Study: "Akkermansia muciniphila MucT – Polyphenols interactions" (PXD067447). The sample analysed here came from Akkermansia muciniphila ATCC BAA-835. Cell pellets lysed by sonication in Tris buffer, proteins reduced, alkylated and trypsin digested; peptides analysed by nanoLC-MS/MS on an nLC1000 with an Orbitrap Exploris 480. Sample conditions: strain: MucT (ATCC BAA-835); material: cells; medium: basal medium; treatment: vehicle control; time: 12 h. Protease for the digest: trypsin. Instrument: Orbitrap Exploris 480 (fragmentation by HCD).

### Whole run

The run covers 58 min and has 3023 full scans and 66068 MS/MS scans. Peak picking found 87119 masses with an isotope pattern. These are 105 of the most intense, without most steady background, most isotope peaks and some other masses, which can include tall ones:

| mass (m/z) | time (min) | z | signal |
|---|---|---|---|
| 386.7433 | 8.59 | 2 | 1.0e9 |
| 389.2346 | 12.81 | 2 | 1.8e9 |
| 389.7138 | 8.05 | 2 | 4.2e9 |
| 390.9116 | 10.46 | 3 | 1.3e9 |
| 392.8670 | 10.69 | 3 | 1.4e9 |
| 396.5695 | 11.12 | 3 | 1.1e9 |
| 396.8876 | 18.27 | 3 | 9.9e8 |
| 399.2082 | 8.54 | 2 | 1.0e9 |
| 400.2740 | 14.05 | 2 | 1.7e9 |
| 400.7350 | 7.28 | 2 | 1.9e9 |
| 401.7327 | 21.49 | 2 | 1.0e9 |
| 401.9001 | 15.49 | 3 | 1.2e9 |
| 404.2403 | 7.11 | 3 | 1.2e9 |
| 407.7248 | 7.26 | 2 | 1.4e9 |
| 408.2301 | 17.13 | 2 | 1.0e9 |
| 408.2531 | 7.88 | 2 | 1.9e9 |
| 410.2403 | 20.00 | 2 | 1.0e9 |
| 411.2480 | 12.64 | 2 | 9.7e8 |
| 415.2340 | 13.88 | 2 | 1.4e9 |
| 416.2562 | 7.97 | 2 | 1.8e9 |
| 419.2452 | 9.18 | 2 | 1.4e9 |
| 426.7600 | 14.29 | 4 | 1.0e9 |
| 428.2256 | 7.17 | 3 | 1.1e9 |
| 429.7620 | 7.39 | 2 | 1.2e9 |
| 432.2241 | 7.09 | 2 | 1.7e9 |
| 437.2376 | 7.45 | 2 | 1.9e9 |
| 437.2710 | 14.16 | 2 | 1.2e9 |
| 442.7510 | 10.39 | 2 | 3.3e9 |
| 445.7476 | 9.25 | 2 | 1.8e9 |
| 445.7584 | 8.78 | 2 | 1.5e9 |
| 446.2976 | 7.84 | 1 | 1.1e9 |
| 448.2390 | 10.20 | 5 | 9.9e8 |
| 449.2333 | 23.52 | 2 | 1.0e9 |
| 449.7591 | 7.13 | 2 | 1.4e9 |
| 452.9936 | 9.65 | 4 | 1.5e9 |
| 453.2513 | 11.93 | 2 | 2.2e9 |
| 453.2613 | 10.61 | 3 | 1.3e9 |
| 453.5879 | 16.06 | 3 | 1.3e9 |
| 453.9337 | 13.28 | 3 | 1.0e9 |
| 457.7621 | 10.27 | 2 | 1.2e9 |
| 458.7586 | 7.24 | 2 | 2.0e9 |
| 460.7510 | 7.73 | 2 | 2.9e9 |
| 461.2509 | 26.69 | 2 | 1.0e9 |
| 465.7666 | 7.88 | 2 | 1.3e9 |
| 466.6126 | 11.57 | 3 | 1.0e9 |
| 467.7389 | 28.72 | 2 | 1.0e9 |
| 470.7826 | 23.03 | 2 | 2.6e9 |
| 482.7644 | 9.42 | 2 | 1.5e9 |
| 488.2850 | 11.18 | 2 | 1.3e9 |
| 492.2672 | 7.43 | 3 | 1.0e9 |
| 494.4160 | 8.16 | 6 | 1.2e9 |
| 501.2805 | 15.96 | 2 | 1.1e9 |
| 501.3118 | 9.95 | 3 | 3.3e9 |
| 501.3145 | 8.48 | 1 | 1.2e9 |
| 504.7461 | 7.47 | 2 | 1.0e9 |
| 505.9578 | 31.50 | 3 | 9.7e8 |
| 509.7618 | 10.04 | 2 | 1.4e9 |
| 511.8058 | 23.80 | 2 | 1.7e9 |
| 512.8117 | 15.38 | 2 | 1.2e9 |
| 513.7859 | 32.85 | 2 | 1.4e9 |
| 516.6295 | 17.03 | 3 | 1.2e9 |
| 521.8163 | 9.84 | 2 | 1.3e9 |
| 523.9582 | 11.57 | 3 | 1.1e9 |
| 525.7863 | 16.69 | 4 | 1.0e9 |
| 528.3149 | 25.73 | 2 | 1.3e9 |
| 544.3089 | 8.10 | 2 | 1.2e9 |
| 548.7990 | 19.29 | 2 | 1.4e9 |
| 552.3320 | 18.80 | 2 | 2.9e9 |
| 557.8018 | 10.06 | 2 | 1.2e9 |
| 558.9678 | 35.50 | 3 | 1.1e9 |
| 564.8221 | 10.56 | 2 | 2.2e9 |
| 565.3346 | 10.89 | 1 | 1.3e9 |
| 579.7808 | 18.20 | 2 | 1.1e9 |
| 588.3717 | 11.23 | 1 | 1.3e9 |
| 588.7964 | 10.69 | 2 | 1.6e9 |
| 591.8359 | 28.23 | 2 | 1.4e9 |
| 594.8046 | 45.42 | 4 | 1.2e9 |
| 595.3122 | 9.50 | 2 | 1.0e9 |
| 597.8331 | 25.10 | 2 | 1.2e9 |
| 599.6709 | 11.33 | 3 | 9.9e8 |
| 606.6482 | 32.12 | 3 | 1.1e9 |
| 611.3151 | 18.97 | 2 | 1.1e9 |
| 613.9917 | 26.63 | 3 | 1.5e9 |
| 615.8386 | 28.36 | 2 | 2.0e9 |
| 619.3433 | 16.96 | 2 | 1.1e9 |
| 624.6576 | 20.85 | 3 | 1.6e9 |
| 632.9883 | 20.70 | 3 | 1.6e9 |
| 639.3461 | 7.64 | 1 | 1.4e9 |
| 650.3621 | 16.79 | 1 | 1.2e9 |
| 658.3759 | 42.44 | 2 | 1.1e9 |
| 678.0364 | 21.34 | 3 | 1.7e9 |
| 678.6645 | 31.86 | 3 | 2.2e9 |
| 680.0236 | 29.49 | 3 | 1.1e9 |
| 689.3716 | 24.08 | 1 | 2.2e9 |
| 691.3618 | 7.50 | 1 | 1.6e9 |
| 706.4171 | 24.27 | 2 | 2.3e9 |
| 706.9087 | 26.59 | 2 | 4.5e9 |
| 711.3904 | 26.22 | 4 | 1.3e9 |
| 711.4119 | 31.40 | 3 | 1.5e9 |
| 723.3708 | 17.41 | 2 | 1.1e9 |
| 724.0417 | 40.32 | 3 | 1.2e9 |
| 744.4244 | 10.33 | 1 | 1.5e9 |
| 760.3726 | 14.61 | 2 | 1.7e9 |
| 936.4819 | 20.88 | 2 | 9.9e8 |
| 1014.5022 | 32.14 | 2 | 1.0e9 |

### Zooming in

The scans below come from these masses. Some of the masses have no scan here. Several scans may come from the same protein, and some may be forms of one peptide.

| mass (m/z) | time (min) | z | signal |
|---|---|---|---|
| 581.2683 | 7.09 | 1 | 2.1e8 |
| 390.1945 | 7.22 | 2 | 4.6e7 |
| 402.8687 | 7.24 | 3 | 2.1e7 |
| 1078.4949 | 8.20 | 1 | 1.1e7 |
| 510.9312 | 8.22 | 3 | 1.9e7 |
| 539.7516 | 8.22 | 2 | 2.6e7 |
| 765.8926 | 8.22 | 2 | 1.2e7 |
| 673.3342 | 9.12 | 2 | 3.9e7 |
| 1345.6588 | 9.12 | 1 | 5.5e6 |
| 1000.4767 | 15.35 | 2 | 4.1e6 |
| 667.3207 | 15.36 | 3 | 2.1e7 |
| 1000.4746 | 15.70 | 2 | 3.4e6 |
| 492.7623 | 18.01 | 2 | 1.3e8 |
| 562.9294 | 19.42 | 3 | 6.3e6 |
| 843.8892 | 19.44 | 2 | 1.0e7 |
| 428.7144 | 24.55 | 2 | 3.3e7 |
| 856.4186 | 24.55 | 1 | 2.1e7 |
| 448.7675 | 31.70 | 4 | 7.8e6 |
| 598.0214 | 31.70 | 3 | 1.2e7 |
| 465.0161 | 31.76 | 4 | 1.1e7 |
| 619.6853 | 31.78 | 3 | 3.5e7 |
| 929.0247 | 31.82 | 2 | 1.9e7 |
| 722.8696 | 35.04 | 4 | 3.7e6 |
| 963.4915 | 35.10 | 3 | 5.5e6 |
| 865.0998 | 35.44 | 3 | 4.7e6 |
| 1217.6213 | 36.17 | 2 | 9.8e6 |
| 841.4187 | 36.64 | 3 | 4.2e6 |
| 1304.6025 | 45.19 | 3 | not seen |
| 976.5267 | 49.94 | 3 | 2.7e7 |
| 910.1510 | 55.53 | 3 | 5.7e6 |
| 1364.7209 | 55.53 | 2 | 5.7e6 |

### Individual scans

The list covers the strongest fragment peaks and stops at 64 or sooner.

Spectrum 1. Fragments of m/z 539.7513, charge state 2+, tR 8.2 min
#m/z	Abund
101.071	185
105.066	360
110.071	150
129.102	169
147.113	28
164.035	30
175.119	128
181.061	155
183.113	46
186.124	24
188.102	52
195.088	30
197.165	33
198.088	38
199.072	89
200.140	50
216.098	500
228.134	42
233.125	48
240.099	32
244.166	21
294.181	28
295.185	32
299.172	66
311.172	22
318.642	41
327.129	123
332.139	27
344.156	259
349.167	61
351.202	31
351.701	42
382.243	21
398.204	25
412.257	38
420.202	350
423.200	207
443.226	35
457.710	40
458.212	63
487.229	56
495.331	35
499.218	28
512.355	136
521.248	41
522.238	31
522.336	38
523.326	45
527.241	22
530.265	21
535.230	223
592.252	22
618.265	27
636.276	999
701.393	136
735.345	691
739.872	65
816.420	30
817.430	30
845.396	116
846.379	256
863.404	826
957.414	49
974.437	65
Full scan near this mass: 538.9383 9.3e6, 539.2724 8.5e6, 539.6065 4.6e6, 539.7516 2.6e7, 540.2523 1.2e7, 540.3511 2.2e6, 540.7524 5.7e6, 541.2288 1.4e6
Peptide: SQQVTDAC(+71.04)R (prob. 90%)
Source protein: Fumarate hydratase class I (Amuc_2144, B2UPS4)
Matched peaks: 636.276 y_5; 863.404 y_7; 735.345 y_6; 216.098 b_2; 420.202 y_3; 344.156 b_3; 846.379 y_7-NH3; 535.230 y_4; 423.200 y_7-H2O++; 101.071 immonium Q; 175.119 y_1; 327.129 b_3-NH3; 845.396 y_7-H2O; 199.072 b_2-NH3; 974.437 y_8-NH3; 349.167 y_2; 487.229 y_8-H2O++; 188.102 a_2; 200.140 QV-CO internal; 228.134 QV internal; 318.642 y_5++; 198.088 b_2-H2O; 443.226 b_4; 332.139 y_2-NH3; 618.265 y_5-H2O; 527.241 b_5-NH3

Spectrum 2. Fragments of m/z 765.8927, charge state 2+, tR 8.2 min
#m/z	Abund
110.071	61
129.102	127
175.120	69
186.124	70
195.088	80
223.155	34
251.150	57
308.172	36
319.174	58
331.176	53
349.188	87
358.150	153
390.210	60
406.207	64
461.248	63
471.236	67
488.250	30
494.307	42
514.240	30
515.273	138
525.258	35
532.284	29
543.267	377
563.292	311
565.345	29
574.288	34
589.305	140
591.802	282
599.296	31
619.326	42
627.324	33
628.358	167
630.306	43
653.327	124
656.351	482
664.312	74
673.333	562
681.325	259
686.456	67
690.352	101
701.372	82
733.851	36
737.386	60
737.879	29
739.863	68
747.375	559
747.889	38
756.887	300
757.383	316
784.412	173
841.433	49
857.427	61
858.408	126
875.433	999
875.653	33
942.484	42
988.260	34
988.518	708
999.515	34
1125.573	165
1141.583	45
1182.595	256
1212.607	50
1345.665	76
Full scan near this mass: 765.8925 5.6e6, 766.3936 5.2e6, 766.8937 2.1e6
Peptide: GKYGHIQGTGAAAGSR (prob. 99%)
Source protein: Protein translocase subunit SecY (secY, B2UQN0)
Matched peaks: 875.433 y_10; 988.518 y_11; 673.333 y_14++; 747.375 y_9; 656.351 b_6; 543.267 b_5; 757.383 prec-NH3++; 563.292 y_12++; 756.887 prec-H2O++; 591.802 y_13++; 1182.595 y_13; 784.412 b_7; 628.358 a_6; 1125.573 y_12; 358.150 YGH internal; 589.305 y_7; 515.273 a_5; 858.408 y_10-NH3; 690.352 y_8; 349.188 b_3; 195.088 GH internal; 1345.665 y_14; 186.124 b_2; 175.120 y_1; 471.236 YGHI internal; 406.207 b_4; 461.248 y_5; 857.427 y_10-H2O; 110.071 immonium H; 390.210 y_4; 737.386 y_15++; 319.174 y_3; 251.150 HI internal; 331.176 b_3-H2O; 1212.607 b_13; 841.433 b_8; 1141.583 b_12; 942.484 b_9; 308.172 GHI internal; 525.258 b_5-H2O; 223.155 HI-CO internal; 532.284 y_6

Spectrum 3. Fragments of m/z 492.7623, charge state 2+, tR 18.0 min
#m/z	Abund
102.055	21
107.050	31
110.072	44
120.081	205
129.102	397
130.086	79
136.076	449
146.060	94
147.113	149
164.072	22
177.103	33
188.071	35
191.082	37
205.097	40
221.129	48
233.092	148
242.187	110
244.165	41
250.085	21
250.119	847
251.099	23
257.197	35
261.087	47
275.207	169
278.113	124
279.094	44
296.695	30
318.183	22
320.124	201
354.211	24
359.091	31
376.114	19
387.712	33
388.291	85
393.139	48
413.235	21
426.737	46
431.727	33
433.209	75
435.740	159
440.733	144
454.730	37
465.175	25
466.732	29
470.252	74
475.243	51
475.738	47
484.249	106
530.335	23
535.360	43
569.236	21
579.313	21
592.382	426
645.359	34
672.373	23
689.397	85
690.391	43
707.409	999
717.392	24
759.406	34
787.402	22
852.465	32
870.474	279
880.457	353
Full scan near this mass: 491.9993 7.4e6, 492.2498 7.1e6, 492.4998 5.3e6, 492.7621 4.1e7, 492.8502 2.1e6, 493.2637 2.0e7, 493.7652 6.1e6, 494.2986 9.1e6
Peptide: NYDGFLKK (prob. 99%)
Source protein: Protein translocase subunit SecY (secY, B2UQN0)
Matched peaks: 707.409 y_6; 250.119 a_2; 136.076 immonium Y; 592.382 y_5; 129.102 y_1-H2O; 870.474 y_7; 120.081 immonium F; 320.124 DGF internal; 275.207 y_2; 435.740 y_7++; 147.113 y_1; 278.113 b_2; 242.187 LK internal; 484.249 prec-NH3++; 388.291 y_3; 689.397 y_6-H2O; 130.086 y_1-NH3; 433.209 DGFL internal; 393.139 b_3; 261.087 b_2-NH3; 426.737 y_7-H2O++; 535.360 y_4; 205.097 GF internal; 257.197 y_2-H2O; 177.103 GF-CO internal; 852.465 y_7-H2O; 296.695 y_5++; 354.211 y_6++; 318.183 GFL internal; 376.114 b_3-NH3

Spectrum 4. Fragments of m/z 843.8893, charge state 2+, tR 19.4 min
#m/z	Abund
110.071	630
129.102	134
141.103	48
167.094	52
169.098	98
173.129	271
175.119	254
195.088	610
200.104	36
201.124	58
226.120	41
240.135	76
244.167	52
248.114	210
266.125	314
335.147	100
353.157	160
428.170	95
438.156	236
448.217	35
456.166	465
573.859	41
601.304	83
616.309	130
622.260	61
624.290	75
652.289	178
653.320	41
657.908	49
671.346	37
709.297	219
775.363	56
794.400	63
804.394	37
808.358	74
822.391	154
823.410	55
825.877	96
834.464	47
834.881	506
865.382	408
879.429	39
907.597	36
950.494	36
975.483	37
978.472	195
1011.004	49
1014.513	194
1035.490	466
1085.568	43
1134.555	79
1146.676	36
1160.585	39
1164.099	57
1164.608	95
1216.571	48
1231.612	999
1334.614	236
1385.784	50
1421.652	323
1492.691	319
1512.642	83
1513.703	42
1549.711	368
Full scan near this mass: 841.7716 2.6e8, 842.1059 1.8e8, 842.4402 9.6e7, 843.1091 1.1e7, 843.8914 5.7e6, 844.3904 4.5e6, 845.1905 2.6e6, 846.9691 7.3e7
Peptide: HGASCPVGLGVSC(+71.04)SADR (prob. 90%)
Source protein: Fumarate hydratase class I (Amuc_2144, B2UPS4)
Matched peaks: 1231.612 y_12; 110.071 immonium H; 195.088 b_2; 834.881 prec-H2O++; 1035.490 y_10; 456.166 b_5; 865.382 y_8; 1549.711 y_16; 1421.652 y_14; 1492.691 y_15; 266.125 b_3; 175.119 y_1; 1334.614 y_13; 438.156 b_5-H2O; 248.114 b_3-H2O; 978.472 b_11; 652.289 b_7; 353.157 b_4; 822.391 b_9; 616.309 y_12++; 335.147 b_4-H2O; 428.170 a_5; 1512.642 b_16; 1134.555 y_11; 624.290 a_7; 808.358 y_7; 794.400 a_9; 622.260 y_5; 775.363 y_16++; 167.094 a_2; 950.494 a_11; 448.217 y_4

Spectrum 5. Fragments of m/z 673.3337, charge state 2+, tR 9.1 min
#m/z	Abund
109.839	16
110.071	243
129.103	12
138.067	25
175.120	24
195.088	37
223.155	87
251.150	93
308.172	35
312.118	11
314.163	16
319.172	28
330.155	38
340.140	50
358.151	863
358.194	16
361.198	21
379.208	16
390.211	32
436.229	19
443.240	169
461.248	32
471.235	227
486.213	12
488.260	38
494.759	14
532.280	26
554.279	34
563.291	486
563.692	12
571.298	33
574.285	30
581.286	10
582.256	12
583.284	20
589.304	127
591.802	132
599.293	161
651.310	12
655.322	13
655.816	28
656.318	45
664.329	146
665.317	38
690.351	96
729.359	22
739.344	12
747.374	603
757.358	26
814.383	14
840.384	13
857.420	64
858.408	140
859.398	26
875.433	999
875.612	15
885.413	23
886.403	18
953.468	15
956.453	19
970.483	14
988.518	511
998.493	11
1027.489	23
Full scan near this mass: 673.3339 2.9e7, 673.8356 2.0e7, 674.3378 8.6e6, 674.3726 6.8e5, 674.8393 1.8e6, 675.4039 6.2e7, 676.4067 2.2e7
Against scan 2, the neutral mass is about 185.12 Da lighter. The peaks in common include that scan's y_6, y_7, y_8, y_9, y_10, y_11, y_12++ and y_13++. Shifted by that mass: scan 2's b_5 to 358.151 (b_3 here), b_6 to 471.235 (b_4 here), b_7 to 599.293 (b_5 here), b_8 to 656.318 (b_6 here), b_9 to 757.358 (b_7 here).
Peptide: YGHIQGTGAAAGSR (prob. 99%)
Source protein: Protein translocase subunit SecY (secY, B2UQN0)
Matched peaks: 875.433 y_10; 358.151 b_3; 747.374 y_9; 988.518 y_11; 563.291 y_12++; 110.071 immonium H; 471.235 b_4; 443.240 y_5-H2O; 599.293 b_5; 664.329 prec-H2O++; 858.408 y_10-NH3; 591.802 y_13++; 589.304 y_7; 690.351 y_8; 251.150 HI internal; 223.155 HI-CO internal; 857.420 y_10-H2O; 340.140 b_3-H2O; 656.318 b_6; 330.155 a_3; 195.088 GH internal; 308.172 GHI internal; 554.279 y_12-H2O++; 571.298 y_7-H2O; 390.211 y_4; 461.248 y_5; 319.172 y_3; 532.280 y_6; 757.358 b_7; 175.120 y_1; 1027.489 b_11; 885.413 b_9; 729.359 y_9-H2O; 583.284 y_13-NH3++; 436.229 GHIQ internal; 956.453 b_10; 379.208 HIQ internal; 814.383 b_8; 494.759 y_11++; 739.344 b_7-H2O; 581.286 b_5-H2O

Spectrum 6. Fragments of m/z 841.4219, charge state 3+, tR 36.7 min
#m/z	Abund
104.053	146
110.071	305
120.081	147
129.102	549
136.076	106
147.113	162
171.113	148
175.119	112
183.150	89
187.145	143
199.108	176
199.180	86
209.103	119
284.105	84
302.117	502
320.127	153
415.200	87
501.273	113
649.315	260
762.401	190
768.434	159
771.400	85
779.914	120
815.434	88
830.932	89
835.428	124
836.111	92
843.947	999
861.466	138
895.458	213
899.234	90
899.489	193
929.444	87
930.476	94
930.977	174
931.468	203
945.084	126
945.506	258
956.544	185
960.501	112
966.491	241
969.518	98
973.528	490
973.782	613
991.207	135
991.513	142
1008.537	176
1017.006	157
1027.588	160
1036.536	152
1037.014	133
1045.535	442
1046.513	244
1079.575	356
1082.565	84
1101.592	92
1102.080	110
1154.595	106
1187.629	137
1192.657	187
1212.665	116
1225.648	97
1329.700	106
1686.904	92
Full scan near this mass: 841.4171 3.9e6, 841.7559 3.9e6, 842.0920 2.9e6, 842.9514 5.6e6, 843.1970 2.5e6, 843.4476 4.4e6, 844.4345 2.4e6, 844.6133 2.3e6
Peptide: MSTLGTAACPPYHIAFVIGGTSAEK (prob. 99%)
Source protein: Fumarate hydratase class I (Amuc_2144, B2UPS4)
Matched peaks: 843.947 y_16++; 129.102 y_1-H2O; 302.117 b_3-H2O; 1045.535 y_21++; 1079.575 y_11; 110.071 immonium H; 649.315 y_7; 966.491 y_19++; 895.458 y_17++; 762.401 y_8; 1192.657 y_12; 1008.537 y_10; 930.977 y_18++; 147.113 y_1; 1017.006 y_20++; 320.127 b_3; 171.113 LG internal; 120.081 immonium F; 104.053 immonium M; 991.513 y_10-NH3; 861.466 y_9; 1037.014 y_21-NH3++; 835.428 prec-H2O+++; 209.103 y_4-NH3++; 1102.080 y_22++; 136.076 immonium Y; 1329.700 y_13; 1686.904 y_16; 415.200 b_4-H2O

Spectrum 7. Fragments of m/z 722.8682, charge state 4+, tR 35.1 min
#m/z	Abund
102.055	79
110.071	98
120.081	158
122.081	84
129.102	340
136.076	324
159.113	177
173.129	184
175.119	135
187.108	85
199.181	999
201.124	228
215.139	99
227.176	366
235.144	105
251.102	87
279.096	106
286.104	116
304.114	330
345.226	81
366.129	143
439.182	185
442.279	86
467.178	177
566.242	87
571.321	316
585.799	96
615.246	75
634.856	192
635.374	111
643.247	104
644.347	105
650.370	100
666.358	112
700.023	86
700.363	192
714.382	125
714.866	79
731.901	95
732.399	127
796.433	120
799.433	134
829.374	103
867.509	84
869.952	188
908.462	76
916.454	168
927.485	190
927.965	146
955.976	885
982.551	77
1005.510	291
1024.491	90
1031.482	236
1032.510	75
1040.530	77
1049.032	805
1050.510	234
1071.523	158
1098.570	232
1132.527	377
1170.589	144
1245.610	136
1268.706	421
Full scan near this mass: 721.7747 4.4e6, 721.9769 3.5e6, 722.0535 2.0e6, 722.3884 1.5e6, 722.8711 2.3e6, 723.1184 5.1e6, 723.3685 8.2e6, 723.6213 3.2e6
Peptide: LITSDYVSVGDFEGHPMLKVEPEGLR (prob. 99%)
Source protein: Fumarate hydratase class I (Amuc_2144, B2UPS4)
Matched peaks: 199.181 a_2; 955.976 y_17++; 1049.032 y_19++; 1268.706 y_11; 227.176 b_2; 304.114 TSD internal; 136.076 immonium Y; 571.321 y_5; 1005.510 y_18++; 1098.570 y_20++; 634.856 y_11++; 700.363 y_6; 869.952 y_15++; 467.178 TSDY internal; 159.113 VS-CO internal; 120.081 immonium F; 366.129 SDY internal; 175.119 y_1; 799.433 y_7; 732.399 y_13++ isotope; 286.104 TSD-H2O internal; 279.096 DY internal; 215.139 IT internal; 110.071 immonium H; 731.901 y_13++; 251.102 DY-CO internal; 187.108 VS internal; 345.226 y_3; 102.055 immonium E

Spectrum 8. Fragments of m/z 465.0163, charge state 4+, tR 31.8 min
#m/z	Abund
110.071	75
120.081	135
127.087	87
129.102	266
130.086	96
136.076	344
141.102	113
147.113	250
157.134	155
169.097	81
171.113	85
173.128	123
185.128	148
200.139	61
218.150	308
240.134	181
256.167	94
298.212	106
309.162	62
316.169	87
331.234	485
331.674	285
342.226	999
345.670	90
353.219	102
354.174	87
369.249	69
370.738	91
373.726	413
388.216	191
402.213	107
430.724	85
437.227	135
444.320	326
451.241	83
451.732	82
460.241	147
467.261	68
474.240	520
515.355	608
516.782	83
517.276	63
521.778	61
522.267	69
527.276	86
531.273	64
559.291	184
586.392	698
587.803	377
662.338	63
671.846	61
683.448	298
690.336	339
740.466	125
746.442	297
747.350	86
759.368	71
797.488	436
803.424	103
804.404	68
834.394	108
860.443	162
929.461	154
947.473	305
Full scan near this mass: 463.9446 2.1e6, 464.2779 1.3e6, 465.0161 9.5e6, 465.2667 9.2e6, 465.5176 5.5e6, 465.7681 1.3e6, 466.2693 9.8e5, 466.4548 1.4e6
Peptide: KHGGFYLGSIGGPAAILAK (prob. 99%)
Source protein: Fumarate hydratase class I (Amuc_2144, B2UPS4)
Matched peaks: 342.226 y_7++; 586.392 y_6; 515.355 y_5; 474.240 b_9++; 331.234 y_3; 797.488 y_9; 587.803 b_12++; 136.076 immonium Y; 690.336 b_6; 444.320 y_4; 218.150 y_2; 947.473 b_9; 683.448 y_7; 129.102 y_1-H2O; 147.113 y_1; 559.291 b_11++; 240.134 PAA internal; 860.443 b_8; 157.134 AI-CO internal; 929.461 b_9-H2O; 185.128 AI internal; 120.081 immonium F; 740.466 y_8; 141.102 PA-CO internal; 402.213 b_7++; 298.212 AIL internal; 803.424 b_7; 353.219 PAAI internal; 130.086 y_1-NH3; 256.167 AAI internal; 370.738 y_8++; 345.670 b_6++; 527.276 b_5; 171.113 LG internal; 430.724 b_8++; 169.097 PA internal; 110.071 immonium H; 522.267 b_10-NH3++; 369.249 AAIL internal; 662.338 a_6; 671.846 b_14++; 521.778 b_10-H2O++; 200.139 y_2-H2O

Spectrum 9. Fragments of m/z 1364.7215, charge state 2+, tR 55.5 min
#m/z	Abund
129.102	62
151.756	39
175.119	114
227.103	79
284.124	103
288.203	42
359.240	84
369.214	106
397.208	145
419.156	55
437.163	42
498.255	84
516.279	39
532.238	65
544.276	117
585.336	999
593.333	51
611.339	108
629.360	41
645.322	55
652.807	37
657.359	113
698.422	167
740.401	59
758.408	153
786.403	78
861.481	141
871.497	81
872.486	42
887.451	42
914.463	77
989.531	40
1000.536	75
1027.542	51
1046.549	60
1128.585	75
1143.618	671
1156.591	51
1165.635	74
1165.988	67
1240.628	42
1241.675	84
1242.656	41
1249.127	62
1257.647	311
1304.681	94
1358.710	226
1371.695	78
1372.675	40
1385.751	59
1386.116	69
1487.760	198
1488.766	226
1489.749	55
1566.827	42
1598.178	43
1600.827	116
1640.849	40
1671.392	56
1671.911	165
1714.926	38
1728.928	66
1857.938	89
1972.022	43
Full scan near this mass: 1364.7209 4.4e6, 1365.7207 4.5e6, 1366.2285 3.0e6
Peptide: ITPEGIFIEQLETNPGQYIPEALR (prob. 99%)
Source protein: Fumarate hydratase class I (Amuc_2144, B2UPS4)
Matched peaks: 585.336 y_5; 1143.618 y_10; 1257.647 y_11; 1358.710 y_12; 1488.766 y_13 isotope; 1487.760 y_13; 698.422 y_6; 758.408 b_7; 397.208 PEGI internal; 861.481 y_7; 544.276 PEGIF internal; 1600.827 y_14; 175.119 y_1; 657.359 PEGIFI internal; 611.339 b_6; 284.124 PEG internal; 1857.938 y_16; 359.240 y_3; 498.255 b_5; 1241.675 b_11; 871.497 b_8; 227.103 PE internal; 1000.536 b_9; 1128.585 b_10; 1249.127 y_22-NH3++; 1046.549 y_9; 740.401 b_7-H2O; 593.333 b_6-H2O; 288.203 y_2; 1240.628 y_11-NH3; 989.531 y_8

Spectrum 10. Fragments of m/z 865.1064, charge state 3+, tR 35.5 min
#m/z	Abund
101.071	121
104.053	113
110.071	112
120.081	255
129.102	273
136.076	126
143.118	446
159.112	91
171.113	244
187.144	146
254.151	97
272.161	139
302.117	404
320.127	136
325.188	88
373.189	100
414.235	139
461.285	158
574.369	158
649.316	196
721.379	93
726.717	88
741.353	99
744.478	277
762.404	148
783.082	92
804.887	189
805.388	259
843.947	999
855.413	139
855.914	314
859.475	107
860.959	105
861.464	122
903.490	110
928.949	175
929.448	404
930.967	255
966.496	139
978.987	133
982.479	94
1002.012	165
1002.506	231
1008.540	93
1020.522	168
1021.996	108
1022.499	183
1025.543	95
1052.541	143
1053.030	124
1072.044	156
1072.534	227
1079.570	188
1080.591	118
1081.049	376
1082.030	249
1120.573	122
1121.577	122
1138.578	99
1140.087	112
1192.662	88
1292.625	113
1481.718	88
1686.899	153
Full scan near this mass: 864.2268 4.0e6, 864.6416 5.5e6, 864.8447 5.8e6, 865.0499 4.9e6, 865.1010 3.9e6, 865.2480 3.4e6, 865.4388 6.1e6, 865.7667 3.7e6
Compared with scan 6, this peptide measures about 71.05 Da heavier. Shared peaks include that scan's y_7, y_8, y_9, y_10, y_11, y_12, y_16 and y_16++. Moved by the same mass, divided by the ion's charge: that scan's y_17++ to 930.967, y_18++ to 966.496, y_19++ to 1002.012, y_20++ to 1052.541, y_21++ to 1081.049.
Peptide: MSTLGTAAC(+71.04)PPYHIAFVIGGTSAEK (prob. 90%)
Source protein: Fumarate hydratase class I (Amuc_2144, B2UPS4)
Matched peaks: 843.947 y_16++; 143.118 LG-CO internal; 302.117 b_3-H2O; 1081.049 y_21++; 129.102 y_1-H2O; 120.081 immonium F; 930.967 y_17++; 171.113 LG internal; 1002.506 y_19++ isotope; 1072.534 y_21-NH3++; 649.316 y_7; 1079.570 y_11; 1002.012 y_19++; 1072.044 y_21-H2O++; 1686.899 y_16; 762.404 y_8; 1052.541 y_20++; 272.161 TLG internal; 966.496 y_18++; 320.127 b_3; 136.076 immonium Y; 861.464 y_9; 104.053 immonium M; 110.071 immonium H; 373.189 y_8-NH3++; 254.151 TLG-H2O internal; 1008.540 y_10; 1192.662 y_12

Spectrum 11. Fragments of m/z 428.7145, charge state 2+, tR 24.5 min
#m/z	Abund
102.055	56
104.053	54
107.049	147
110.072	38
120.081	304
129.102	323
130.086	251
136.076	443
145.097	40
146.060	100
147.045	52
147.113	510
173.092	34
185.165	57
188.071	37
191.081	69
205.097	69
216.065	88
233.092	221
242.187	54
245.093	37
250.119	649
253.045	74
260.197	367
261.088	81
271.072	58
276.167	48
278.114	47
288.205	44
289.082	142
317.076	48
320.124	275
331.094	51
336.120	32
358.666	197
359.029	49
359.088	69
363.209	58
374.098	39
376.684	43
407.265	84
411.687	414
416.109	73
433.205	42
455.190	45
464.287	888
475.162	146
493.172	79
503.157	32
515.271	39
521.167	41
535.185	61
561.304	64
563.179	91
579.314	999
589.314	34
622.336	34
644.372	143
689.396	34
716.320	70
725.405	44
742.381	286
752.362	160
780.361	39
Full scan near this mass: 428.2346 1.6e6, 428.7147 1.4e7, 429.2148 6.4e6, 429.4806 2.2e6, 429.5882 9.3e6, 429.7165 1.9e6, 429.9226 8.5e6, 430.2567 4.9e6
Against scan 3, this peptide measures about 128.10 Da lighter. Shared peaks include scan 3's b_2 and y_1. Moved by the same mass: that scan's y_3 to 260.197 (y_2 here), y_4 to 407.265 (y_3 here), y_5 to 464.287 (y_4 here), y_6 to 579.314 (y_5 here), y_7 to 742.381 (y_6 here).
Peptide: NYDGFLK (prob. 99%)
Source protein: Protein translocase subunit SecY (secY, B2UQN0)
Matched peaks: 579.314 y_5; 464.287 y_4; 250.119 a_2; 147.113 y_1; 136.076 immonium Y; 260.197 y_2; 129.102 y_1-H2O; 120.081 immonium F; 742.381 y_6; 320.124 DGF internal; 130.086 y_1-NH3; 407.265 y_3; 261.088 b_2-NH3; 205.097 GF internal; 561.304 y_5-H2O; 242.187 y_2-H2O; 278.114 b_2; 433.205 DGFL internal; 336.120 YDG internal

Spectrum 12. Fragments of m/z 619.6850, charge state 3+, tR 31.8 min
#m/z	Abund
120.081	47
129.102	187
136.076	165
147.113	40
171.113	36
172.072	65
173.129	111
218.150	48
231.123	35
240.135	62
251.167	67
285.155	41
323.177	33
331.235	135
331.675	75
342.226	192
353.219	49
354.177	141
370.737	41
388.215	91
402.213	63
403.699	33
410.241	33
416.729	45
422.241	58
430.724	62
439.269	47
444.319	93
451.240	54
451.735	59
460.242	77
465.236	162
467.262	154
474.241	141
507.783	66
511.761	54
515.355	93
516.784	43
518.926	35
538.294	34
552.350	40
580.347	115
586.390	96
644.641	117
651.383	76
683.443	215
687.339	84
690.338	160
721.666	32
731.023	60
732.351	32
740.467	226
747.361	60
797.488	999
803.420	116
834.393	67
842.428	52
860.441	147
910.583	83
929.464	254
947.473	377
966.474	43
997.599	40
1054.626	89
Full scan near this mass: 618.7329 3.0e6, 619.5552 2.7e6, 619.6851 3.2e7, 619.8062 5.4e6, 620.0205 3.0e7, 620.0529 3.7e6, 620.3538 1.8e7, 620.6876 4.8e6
The same neutral mass as scan 8, in a different charge state and at about the same time. The peaks in common include scan 8's y_4, y_5, y_6, y_7, y_7++, y_8, y_8++ and y_9.
Peptide: KHGGFYLGSIGGPAAILAK (prob. 99%)
Source protein: Fumarate hydratase class I (Amuc_2144, B2UPS4)
Matched peaks: 797.488 y_9; 947.473 b_9; 929.464 b_9-H2O; 740.467 y_8; 683.443 y_7; 342.226 y_7++; 129.102 y_1-H2O; 136.076 immonium Y; 465.236 b_9-H2O++; 690.338 b_6; 860.441 b_8; 474.241 b_9++; 331.235 y_3; 803.420 b_7; 586.390 y_6; 444.319 y_4; 515.355 y_5; 1054.626 y_12; 402.213 b_7++; 240.135 PAA internal; 430.724 b_8++; 842.428 b_8-H2O; 353.219 PAAI internal; 218.150 y_2; 120.081 immonium F; 370.737 y_8++; 147.113 y_1; 997.599 y_11; 171.113 LG internal

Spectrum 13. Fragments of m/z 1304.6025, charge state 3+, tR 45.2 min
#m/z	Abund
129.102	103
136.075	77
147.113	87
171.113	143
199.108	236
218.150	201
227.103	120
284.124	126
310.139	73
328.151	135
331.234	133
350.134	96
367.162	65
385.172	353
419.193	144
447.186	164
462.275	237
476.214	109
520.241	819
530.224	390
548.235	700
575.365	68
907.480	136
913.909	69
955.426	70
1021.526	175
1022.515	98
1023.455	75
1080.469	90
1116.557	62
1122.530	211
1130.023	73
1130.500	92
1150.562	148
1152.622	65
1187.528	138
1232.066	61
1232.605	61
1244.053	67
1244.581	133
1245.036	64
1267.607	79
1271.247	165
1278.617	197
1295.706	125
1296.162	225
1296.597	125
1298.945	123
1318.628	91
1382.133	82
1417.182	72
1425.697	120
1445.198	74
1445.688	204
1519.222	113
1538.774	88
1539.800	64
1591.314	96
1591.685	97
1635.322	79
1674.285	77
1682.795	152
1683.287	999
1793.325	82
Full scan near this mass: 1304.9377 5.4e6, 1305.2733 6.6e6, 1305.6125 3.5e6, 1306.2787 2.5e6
Peptide: TPEGYPSGSFGPTTAGRMDSYVDLFQENGGSMIMIAK (prob. 99%)
Source protein: Fumarate hydratase class I (Amuc_2144, B2UPS4)
Matched peaks: 520.241 a_5; 548.235 b_5; 530.224 b_5-H2O; 385.172 b_4; 462.275 y_4; 199.108 b_2; 1445.688 y_27++ isotope; 218.150 y_2; 1278.617 y_12; 1021.526 y_10; 447.186 PEGY internal; 1682.795 y_32++; 1150.562 y_11; 171.113 a_2; 1187.528 b_23++; 907.480 y_9; 328.151 b_3; 331.234 y_3; 284.124 PEG internal; 1298.945 prec-NH3+++; 227.103 PE internal; 1425.697 y_13; 476.214 PSGSF internal; 129.102 y_1-H2O; 350.134 EGY internal; 1080.469 b_11; 1538.774 y_14; 147.113 y_1; 136.075 immonium Y; 1674.285 y_32-NH3++; 1023.455 b_10; 1445.198 y_27++; 310.139 b_3-H2O; 1130.023 b_22++; 955.426 b_19++; 575.365 y_5; 1244.053 b_24++; 367.162 b_4-H2O

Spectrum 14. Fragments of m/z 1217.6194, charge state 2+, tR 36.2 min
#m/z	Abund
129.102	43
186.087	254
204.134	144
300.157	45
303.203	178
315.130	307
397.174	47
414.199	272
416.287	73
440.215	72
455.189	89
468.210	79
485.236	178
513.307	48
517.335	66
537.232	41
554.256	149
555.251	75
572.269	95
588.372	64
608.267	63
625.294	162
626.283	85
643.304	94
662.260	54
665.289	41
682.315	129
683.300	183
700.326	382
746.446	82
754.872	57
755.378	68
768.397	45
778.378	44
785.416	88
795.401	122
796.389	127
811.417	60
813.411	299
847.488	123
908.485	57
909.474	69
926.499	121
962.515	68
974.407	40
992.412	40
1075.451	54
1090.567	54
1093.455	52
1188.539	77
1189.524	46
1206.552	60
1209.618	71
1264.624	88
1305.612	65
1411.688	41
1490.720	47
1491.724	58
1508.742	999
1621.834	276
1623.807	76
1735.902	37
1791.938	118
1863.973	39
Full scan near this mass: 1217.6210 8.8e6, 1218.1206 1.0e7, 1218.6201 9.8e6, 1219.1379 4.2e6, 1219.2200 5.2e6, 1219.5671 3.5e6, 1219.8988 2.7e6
Peptide: NAEVASAGILPFC(+71.04)QDTGTATIVGK (prob. 90%)
Source protein: Fumarate hydratase class I (Amuc_2144, B2UPS4)
Matched peaks: 1508.742 y_14; 700.326 b_8; 315.130 b_3; 813.411 b_9; 1621.834 y_15; 414.199 b_4; 186.087 b_2; 683.300 b_8-NH3; 303.203 y_3; 485.236 b_5; 625.294 b_7-H2O; 554.256 b_6-H2O; 204.134 y_2; 682.315 b_8-H2O; 796.389 b_9-NH3; 847.488 y_9; 795.401 b_9-H2O; 926.499 b_10; 1791.938 y_17; 572.269 b_6; 643.304 b_7; 785.416 a_9; 1264.624 y_12; 626.283 b_7-NH3; 746.446 y_8; 468.210 b_5-NH3; 416.287 y_4; 909.474 b_10-NH3; 755.378 y_14++ isotope; 962.515 y_10; 517.335 y_5; 588.372 y_6; 811.417 y_15++; 1491.724 y_14-NH3; 908.485 b_10-H2O; 754.872 y_14++; 1090.567 y_11; 662.260 PFC(+71.04)QD internal; 397.174 b_4-NH3; 1490.720 y_14-H2O; 300.157 AEV internal; 129.102 y_1-H2O; 1411.688 y_13

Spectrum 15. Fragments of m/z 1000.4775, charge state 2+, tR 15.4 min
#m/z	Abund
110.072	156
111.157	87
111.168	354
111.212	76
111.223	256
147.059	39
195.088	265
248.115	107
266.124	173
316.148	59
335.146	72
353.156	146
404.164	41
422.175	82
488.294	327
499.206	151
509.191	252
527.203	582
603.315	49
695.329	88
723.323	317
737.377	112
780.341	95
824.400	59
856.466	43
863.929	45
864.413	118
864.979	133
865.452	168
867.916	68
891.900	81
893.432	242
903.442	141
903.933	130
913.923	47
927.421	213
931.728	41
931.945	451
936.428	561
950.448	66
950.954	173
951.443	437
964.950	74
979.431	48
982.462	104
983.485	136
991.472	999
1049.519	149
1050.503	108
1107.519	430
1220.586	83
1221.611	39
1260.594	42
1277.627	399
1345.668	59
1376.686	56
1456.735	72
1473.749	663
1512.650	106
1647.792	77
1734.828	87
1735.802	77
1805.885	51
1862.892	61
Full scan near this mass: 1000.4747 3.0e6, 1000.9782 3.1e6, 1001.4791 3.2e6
Against scan 4, the neutral mass is about 313.18 Da heavier. Recurring here: that scan's b_2, b_3, b_4 and b_16. Moved by the same mass, divided by the ion's charge: that scan's y_1 to 488.294 (y_4 here), y_13 to 1647.792 (y_16 here), y_14 to 1734.828 (y_17 here), y_16 to 1862.892 (y_19 here), y_16++ to 931.945 (y_19++ here).
Peptide: HGASC(+71.04)PVGLGVSCSADRNAK (prob. 90%)
Source protein: Fumarate hydratase class I (Amuc_2144, B2UPS4)
Matched peaks: 991.472 prec-H2O++; 1473.749 y_15; 527.203 b_5; 931.945 y_19++; 1107.519 y_11; 1277.627 y_13; 488.294 y_4; 723.323 b_7; 195.088 b_2; 509.191 b_5-H2O; 893.432 b_9; 927.421 b_19++; 266.124 b_3; 110.072 immonium H; 499.206 a_5; 1049.519 b_11; 353.156 b_4; 903.442 y_18++; 737.377 y_15++; 1050.503 y_10; 248.115 b_3-H2O; 1512.650 b_16; 780.341 b_8; 695.329 a_7; 1734.828 y_17; 891.900 b_18++; 1647.792 y_16; 335.146 b_4-H2O; 1456.735 y_15-NH3; 867.916 y_17++; 950.448 b_10; 1862.892 y_19; 824.400 y_16++; 1376.686 y_14; 603.315 y_5; 1260.594 y_13-NH3

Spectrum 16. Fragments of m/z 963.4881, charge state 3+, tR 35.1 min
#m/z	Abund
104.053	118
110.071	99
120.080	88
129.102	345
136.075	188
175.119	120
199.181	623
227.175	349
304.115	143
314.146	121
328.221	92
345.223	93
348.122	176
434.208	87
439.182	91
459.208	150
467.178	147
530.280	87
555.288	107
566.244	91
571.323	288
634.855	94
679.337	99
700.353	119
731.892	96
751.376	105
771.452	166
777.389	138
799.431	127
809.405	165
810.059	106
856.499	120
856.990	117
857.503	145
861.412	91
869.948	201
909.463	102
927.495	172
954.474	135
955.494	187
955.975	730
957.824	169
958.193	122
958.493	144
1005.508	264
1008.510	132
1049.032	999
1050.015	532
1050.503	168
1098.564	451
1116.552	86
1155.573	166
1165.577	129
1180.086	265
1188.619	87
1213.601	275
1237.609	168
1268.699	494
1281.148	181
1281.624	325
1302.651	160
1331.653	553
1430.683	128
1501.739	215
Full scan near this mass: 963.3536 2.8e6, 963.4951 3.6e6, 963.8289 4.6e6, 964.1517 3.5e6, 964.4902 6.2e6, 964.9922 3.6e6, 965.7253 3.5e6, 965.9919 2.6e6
The same neutral mass as scan 7, at another charge and at about the same time. Recurring here: scan 7's y_11, y_11++, y_13++, y_15++, y_17++, y_18++, y_19++ and y_20++.
Peptide: LITSDYVSVGDFEGHPMLKVEPEGLR (prob. 99%)
Source protein: Fumarate hydratase class I (Amuc_2144, B2UPS4)
Matched peaks: 1049.032 y_19++; 955.975 y_17++; 199.181 a_2; 1331.653 y_24++; 1268.699 y_11; 1098.564 y_20++; 227.175 b_2; 571.323 y_5; 1180.086 y_21++; 1005.508 y_18++; 869.948 y_15++; 136.075 immonium Y; 957.824 prec-NH3+++; 1237.609 y_22++; 467.178 TSDY internal; 304.115 TSD internal; 799.431 y_7; 175.119 y_1; 700.353 y_6; 104.053 immonium M; 110.071 immonium H; 731.892 y_13++; 634.855 y_11++; 345.223 y_3; 328.221 b_3; 120.080 immonium F; 530.280 b_5

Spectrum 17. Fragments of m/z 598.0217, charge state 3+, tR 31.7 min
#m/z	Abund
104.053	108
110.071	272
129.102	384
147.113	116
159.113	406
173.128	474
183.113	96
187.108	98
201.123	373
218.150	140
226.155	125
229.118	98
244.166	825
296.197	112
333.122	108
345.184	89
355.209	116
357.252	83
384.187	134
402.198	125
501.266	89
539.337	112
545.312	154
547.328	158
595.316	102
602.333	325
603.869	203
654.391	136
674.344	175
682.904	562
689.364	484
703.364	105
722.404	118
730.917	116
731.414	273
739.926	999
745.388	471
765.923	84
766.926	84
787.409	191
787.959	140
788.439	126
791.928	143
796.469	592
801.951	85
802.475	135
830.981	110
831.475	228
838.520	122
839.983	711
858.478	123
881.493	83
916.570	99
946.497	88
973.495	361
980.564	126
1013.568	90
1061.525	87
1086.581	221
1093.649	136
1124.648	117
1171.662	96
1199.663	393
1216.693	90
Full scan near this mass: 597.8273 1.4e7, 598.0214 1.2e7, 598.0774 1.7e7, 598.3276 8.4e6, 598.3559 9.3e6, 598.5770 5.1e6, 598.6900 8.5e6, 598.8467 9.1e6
Peptide: LSLNGTIIVARDIAHAK (prob. 99%)
Source protein: Fumarate hydratase class I (Amuc_2144, B2UPS4)
Matched peaks: 739.926 y_14++; 839.983 y_16++; 796.469 y_15++; 682.904 y_13++; 173.128 a_2; 129.102 y_1-H2O; 201.123 b_2; 731.414 y_14-NH3++; 110.071 immonium H; 831.475 y_16-NH3++; 603.869 y_11++; 547.328 y_10++; 787.959 b_15++; 218.150 y_2; 1093.649 y_10; 654.391 y_12++; 980.564 y_9; 147.113 y_1; 355.209 y_3; 730.917 y_14-H2O++; 296.197 b_3-H2O; 830.981 y_16-H2O++; 229.118 DI internal; 183.113 b_2-H2O; 881.493 y_8
Likely co-fragmented peptide: SVTRTEALDLIKDGTVSGGMIPK [z=4] - 187.108 b_2; 244.166 y_2; 357.252 y_3; 545.312 y_5; 602.333 y_6; 674.344 b_6; 689.364 y_7; 745.388 b_7; 946.497 y_10; 973.495 b_9; 1061.525 y_11; 1086.581 b_10; 1199.663 b_11

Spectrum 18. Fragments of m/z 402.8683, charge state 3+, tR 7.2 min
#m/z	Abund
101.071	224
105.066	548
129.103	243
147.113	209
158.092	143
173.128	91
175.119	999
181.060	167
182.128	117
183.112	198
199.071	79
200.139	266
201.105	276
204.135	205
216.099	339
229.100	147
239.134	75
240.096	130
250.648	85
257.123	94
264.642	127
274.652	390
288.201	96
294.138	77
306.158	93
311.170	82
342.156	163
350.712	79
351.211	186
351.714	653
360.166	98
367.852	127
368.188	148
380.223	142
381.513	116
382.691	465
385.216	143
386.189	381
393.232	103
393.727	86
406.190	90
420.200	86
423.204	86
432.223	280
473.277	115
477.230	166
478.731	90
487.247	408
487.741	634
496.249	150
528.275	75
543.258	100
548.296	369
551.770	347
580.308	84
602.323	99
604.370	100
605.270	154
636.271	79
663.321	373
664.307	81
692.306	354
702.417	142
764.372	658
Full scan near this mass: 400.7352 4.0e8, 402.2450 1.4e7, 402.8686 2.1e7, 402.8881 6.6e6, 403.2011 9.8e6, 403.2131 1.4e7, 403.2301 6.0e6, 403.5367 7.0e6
Compared with scan 1, this peptide measures about 128.10 Da heavier. Recurring here: scan 1's b_2. Moved by the same mass, divided by the ion's charge: that scan's y_3 to 548.296 (y_4 here), y_4 to 663.321 (y_5 here), y_5 to 764.372 (y_6 here), y_5++ to 382.691 (y_6++ here).
Peptide: SQQVTDAC(+71.04)RK (prob. 75%); alternatively something unlisted (prob. 25%)
Source protein: Fumarate hydratase class I (Amuc_2144, B2UPS4), if the peptide is right
Matched peaks: 764.372 y_6; 487.741 y_8-NH3++; 382.691 y_6++; 487.247 y_8-H2O++; 274.652 y_4++; 663.321 y_5; 548.296 y_4; 551.770 y_9-NH3++; 216.099 b_2; 432.223 y_7++; 129.103 y_1-H2O; 101.071 immonium Q; 147.113 y_1; 496.249 y_8++; 199.071 b_2-NH3; 239.134 y_3++

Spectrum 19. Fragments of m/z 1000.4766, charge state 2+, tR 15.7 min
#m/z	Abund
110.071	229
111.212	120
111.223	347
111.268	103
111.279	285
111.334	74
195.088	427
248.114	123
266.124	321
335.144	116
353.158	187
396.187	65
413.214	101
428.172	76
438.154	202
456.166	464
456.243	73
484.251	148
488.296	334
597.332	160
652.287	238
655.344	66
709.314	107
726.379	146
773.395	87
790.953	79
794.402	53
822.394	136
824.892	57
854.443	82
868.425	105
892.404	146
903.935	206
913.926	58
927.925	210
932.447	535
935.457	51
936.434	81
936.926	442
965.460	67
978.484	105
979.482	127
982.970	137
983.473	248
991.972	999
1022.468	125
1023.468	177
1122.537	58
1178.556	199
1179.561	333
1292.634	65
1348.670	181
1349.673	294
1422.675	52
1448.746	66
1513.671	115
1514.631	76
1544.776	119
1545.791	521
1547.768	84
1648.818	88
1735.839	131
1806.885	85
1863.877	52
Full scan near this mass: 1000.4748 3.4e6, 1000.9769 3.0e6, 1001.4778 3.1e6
Peptide: HGASCPVGLGVSC(+71.04)SADRNAK (prob. 35%); alternatively something unlisted (prob. 65%)
Source protein: Fumarate hydratase class I (Amuc_2144, B2UPS4), if the peptide is right
Matched peaks: 991.972 prec-NH3++; 456.166 b_5; 195.088 b_2; 488.296 y_4; 266.124 b_3; 1349.673 y_13 isotope; 652.287 b_7; 110.071 immonium H; 438.154 b_5-H2O; 1178.556 y_11; 353.158 b_4; 1348.670 y_13; 822.394 b_9; 979.482 b_11 isotope; 1022.468 y_9; 248.114 b_3-H2O; 1544.776 y_15; 335.144 b_4-H2O; 709.314 b_8; 978.484 b_11; 428.172 a_5; 794.402 a_9

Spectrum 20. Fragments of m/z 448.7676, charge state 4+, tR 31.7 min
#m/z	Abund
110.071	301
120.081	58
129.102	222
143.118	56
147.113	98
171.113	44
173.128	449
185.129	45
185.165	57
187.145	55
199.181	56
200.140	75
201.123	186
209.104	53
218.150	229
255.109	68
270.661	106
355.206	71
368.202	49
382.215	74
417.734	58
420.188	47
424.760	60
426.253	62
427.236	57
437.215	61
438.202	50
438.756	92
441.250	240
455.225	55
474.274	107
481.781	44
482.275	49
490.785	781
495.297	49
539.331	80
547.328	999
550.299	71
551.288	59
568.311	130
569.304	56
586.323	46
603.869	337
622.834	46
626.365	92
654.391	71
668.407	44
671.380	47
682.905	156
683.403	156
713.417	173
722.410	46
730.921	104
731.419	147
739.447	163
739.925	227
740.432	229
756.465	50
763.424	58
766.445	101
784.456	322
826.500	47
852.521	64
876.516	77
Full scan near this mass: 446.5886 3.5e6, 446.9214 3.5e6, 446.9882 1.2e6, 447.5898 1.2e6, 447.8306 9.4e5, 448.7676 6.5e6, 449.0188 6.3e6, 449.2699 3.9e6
The same neutral mass as scan 17, in a different charge state and at about the same time. The peaks in common include that scan's y_1, y_2, y_3, y_10++, y_11++, y_12++, y_13++ and y_14++.
Peptide: LSLNGTIIVARDIAHAK (prob. 99%)
Source protein: Fumarate hydratase class I (Amuc_2144, B2UPS4)
Matched peaks: 547.328 y_10++; 490.785 y_9++; 173.128 a_2; 603.869 y_11++; 110.071 immonium H; 441.250 y_8++; 218.150 y_2; 740.432 y_14++ isotope; 739.925 y_14++; 129.102 y_1-H2O; 201.123 b_2; 682.905 y_13++; 683.403 y_13++ isotope; 731.419 y_14-NH3++; 568.311 b_6-H2O; 730.921 y_14-H2O++; 147.113 y_1; 539.331 y_5; 200.140 y_2-H2O; 654.391 y_12++; 355.206 y_3; 437.215 DIAH internal; 143.118 VA-CO internal; 209.104 AH internal; 482.275 y_9-NH3++; 586.323 b_6; 185.129 IA internal; 481.781 y_9-H2O++; 171.113 VA internal

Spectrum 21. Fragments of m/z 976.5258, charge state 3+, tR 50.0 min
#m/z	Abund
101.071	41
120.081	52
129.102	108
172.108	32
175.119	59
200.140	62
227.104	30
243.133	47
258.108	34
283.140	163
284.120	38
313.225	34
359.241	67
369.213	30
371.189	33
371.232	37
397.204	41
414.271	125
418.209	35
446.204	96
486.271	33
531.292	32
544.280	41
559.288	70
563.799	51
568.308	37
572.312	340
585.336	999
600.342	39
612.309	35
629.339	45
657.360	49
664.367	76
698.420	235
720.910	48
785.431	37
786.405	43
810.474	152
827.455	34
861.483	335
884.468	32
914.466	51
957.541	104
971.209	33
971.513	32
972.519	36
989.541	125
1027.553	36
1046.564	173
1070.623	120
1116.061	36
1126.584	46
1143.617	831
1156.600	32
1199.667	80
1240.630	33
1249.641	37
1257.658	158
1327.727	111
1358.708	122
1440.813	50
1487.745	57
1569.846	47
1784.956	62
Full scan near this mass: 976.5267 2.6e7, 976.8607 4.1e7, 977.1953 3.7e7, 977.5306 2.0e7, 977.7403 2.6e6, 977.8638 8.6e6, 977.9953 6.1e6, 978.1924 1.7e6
Against scan 9, the neutral mass is about 199.13 Da heavier. Shared peaks include that scan's y_6, y_7, y_8, y_9, y_10, y_11, y_12 and y_13. Shifted by that mass: scan 9's b_6 to 810.474 (b_8 here), b_7 to 957.541 (b_9 here), b_8 to 1070.623 (b_10 here), b_9 to 1199.667 (b_11 here), b_10 to 1327.727 (b_12 here).
Peptide: AKITPEGIFIEQLETNPGQYIPEALR (prob. 99%)
Source protein: Fumarate hydratase class I (Amuc_2144, B2UPS4)
Matched peaks: 585.336 y_5; 1143.617 y_10; 572.312 y_10++; 861.483 y_7; 698.420 y_6; 1046.564 y_9; 283.140 PGQ internal; 1257.658 y_11; 810.474 b_8; 989.541 y_8; 414.271 b_4; 1358.708 y_12; 1070.623 b_10; 1327.727 b_12; 957.541 b_9; 446.204 PGQY internal; 1199.667 b_11; 664.367 b_12++; 559.288 PGQYI internal; 359.241 y_3; 1784.956 b_16; 200.140 b_2; 175.119 y_1; 1487.745 y_13; 120.081 immonium F; 563.799 y_10-NH3++; 1440.813 b_13; 657.360 PEGIFI internal; 720.910 b_13++; 1569.846 b_14; 243.133 IE internal; 1126.584 y_10-NH3; 629.339 y_11++; 544.280 PEGIF internal; 101.071 immonium Q; 600.342 b_11++; 568.308 y_5-NH3; 785.431 b_14++; 972.519 y_8-NH3; 258.108 EQ internal; 313.225 b_3; 1240.630 y_11-NH3; 486.271 y_8-H2O++; 884.468 b_16-NH3++; 227.104 PE internal

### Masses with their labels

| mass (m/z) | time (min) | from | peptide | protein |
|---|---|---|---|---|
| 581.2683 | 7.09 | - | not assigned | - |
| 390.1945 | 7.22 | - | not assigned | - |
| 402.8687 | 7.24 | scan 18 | SQQVTDAC(+71.04)RK (uncertain) | Fumarate hydratase class I (B2UPS4), if the peptide is right |
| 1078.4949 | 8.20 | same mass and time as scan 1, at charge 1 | SQQVTDAC(+71.04)R | Fumarate hydratase class I (B2UPS4) |
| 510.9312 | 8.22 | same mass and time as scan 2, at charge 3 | GKYGHIQGTGAAAGSR | secY |
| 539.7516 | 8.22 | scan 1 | SQQVTDAC(+71.04)R | Fumarate hydratase class I (B2UPS4) |
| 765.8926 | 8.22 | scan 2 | GKYGHIQGTGAAAGSR | secY |
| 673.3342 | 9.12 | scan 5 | YGHIQGTGAAAGSR | secY |
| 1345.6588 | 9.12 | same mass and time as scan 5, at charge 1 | YGHIQGTGAAAGSR | secY |
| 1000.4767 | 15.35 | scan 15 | HGASC(+71.04)PVGLGVSCSADRNAK | Fumarate hydratase class I (B2UPS4) |
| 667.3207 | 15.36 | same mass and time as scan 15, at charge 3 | HGASC(+71.04)PVGLGVSCSADRNAK | Fumarate hydratase class I (B2UPS4) |
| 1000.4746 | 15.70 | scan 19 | HGASCPVGLGVSC(+71.04)SADRNAK (only a guess) | Fumarate hydratase class I (B2UPS4), if the peptide is right |
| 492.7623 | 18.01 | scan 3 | NYDGFLKK | secY |
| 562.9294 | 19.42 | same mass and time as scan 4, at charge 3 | HGASCPVGLGVSC(+71.04)SADR | Fumarate hydratase class I (B2UPS4) |
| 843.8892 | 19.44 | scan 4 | HGASCPVGLGVSC(+71.04)SADR | Fumarate hydratase class I (B2UPS4) |
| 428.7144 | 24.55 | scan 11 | NYDGFLK | secY |
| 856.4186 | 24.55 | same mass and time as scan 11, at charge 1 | NYDGFLK | secY |
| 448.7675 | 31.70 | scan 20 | LSLNGTIIVARDIAHAK | Fumarate hydratase class I (B2UPS4) |
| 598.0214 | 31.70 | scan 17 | LSLNGTIIVARDIAHAK | Fumarate hydratase class I (B2UPS4) |
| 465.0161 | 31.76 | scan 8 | KHGGFYLGSIGGPAAILAK | Fumarate hydratase class I (B2UPS4) |
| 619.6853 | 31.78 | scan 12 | KHGGFYLGSIGGPAAILAK | Fumarate hydratase class I (B2UPS4) |
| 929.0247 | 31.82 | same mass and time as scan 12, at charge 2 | KHGGFYLGSIGGPAAILAK | Fumarate hydratase class I (B2UPS4) |
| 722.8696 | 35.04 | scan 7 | LITSDYVSVGDFEGHPMLKVEPEGLR | Fumarate hydratase class I (B2UPS4) |
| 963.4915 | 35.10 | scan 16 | LITSDYVSVGDFEGHPMLKVEPEGLR | Fumarate hydratase class I (B2UPS4) |
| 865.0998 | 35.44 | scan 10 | MSTLGTAAC(+71.04)PPYHIAFVIGGTSAEK | Fumarate hydratase class I (B2UPS4) |
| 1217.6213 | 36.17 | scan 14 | NAEVASAGILPFC(+71.04)QDTGTATIVGK | Fumarate hydratase class I (B2UPS4) |
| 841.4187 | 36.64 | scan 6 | MSTLGTAACPPYHIAFVIGGTSAEK | Fumarate hydratase class I (B2UPS4) |
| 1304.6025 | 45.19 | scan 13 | TPEGYPSGSFGPTTAGRMDSYVDLFQENGGSMIMIAK | Fumarate hydratase class I (B2UPS4) |
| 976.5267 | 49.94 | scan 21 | AKITPEGIFIEQLETNPGQYIPEALR | Fumarate hydratase class I (B2UPS4) |
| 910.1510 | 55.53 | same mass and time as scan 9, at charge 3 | ITPEGIFIEQLETNPGQYIPEALR | Fumarate hydratase class I (B2UPS4) |
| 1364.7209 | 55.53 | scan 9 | ITPEGIFIEQLETNPGQYIPEALR | Fumarate hydratase class I (B2UPS4) |

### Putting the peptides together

- Scans 1, 4, 6, 7, 8, 9, 10, 12, 13, 14, 15, 16, 17, 20 and 21: 11 peptides of Fumarate hydratase class I (Amuc_2144, B2UPS4). These scans cover residues 23-48, 93-116, 216-240, 306-351, 382-398, 426-462 and 466-493 of its 548 residues. Scans 18 and 19 may belong here too.
- Scans 2, 3, 5 and 11: 4 peptides of Protein translocase subunit SecY (secY, B2UQN0). These scans cover residues 449-456 and 461-476 of its 500 residues.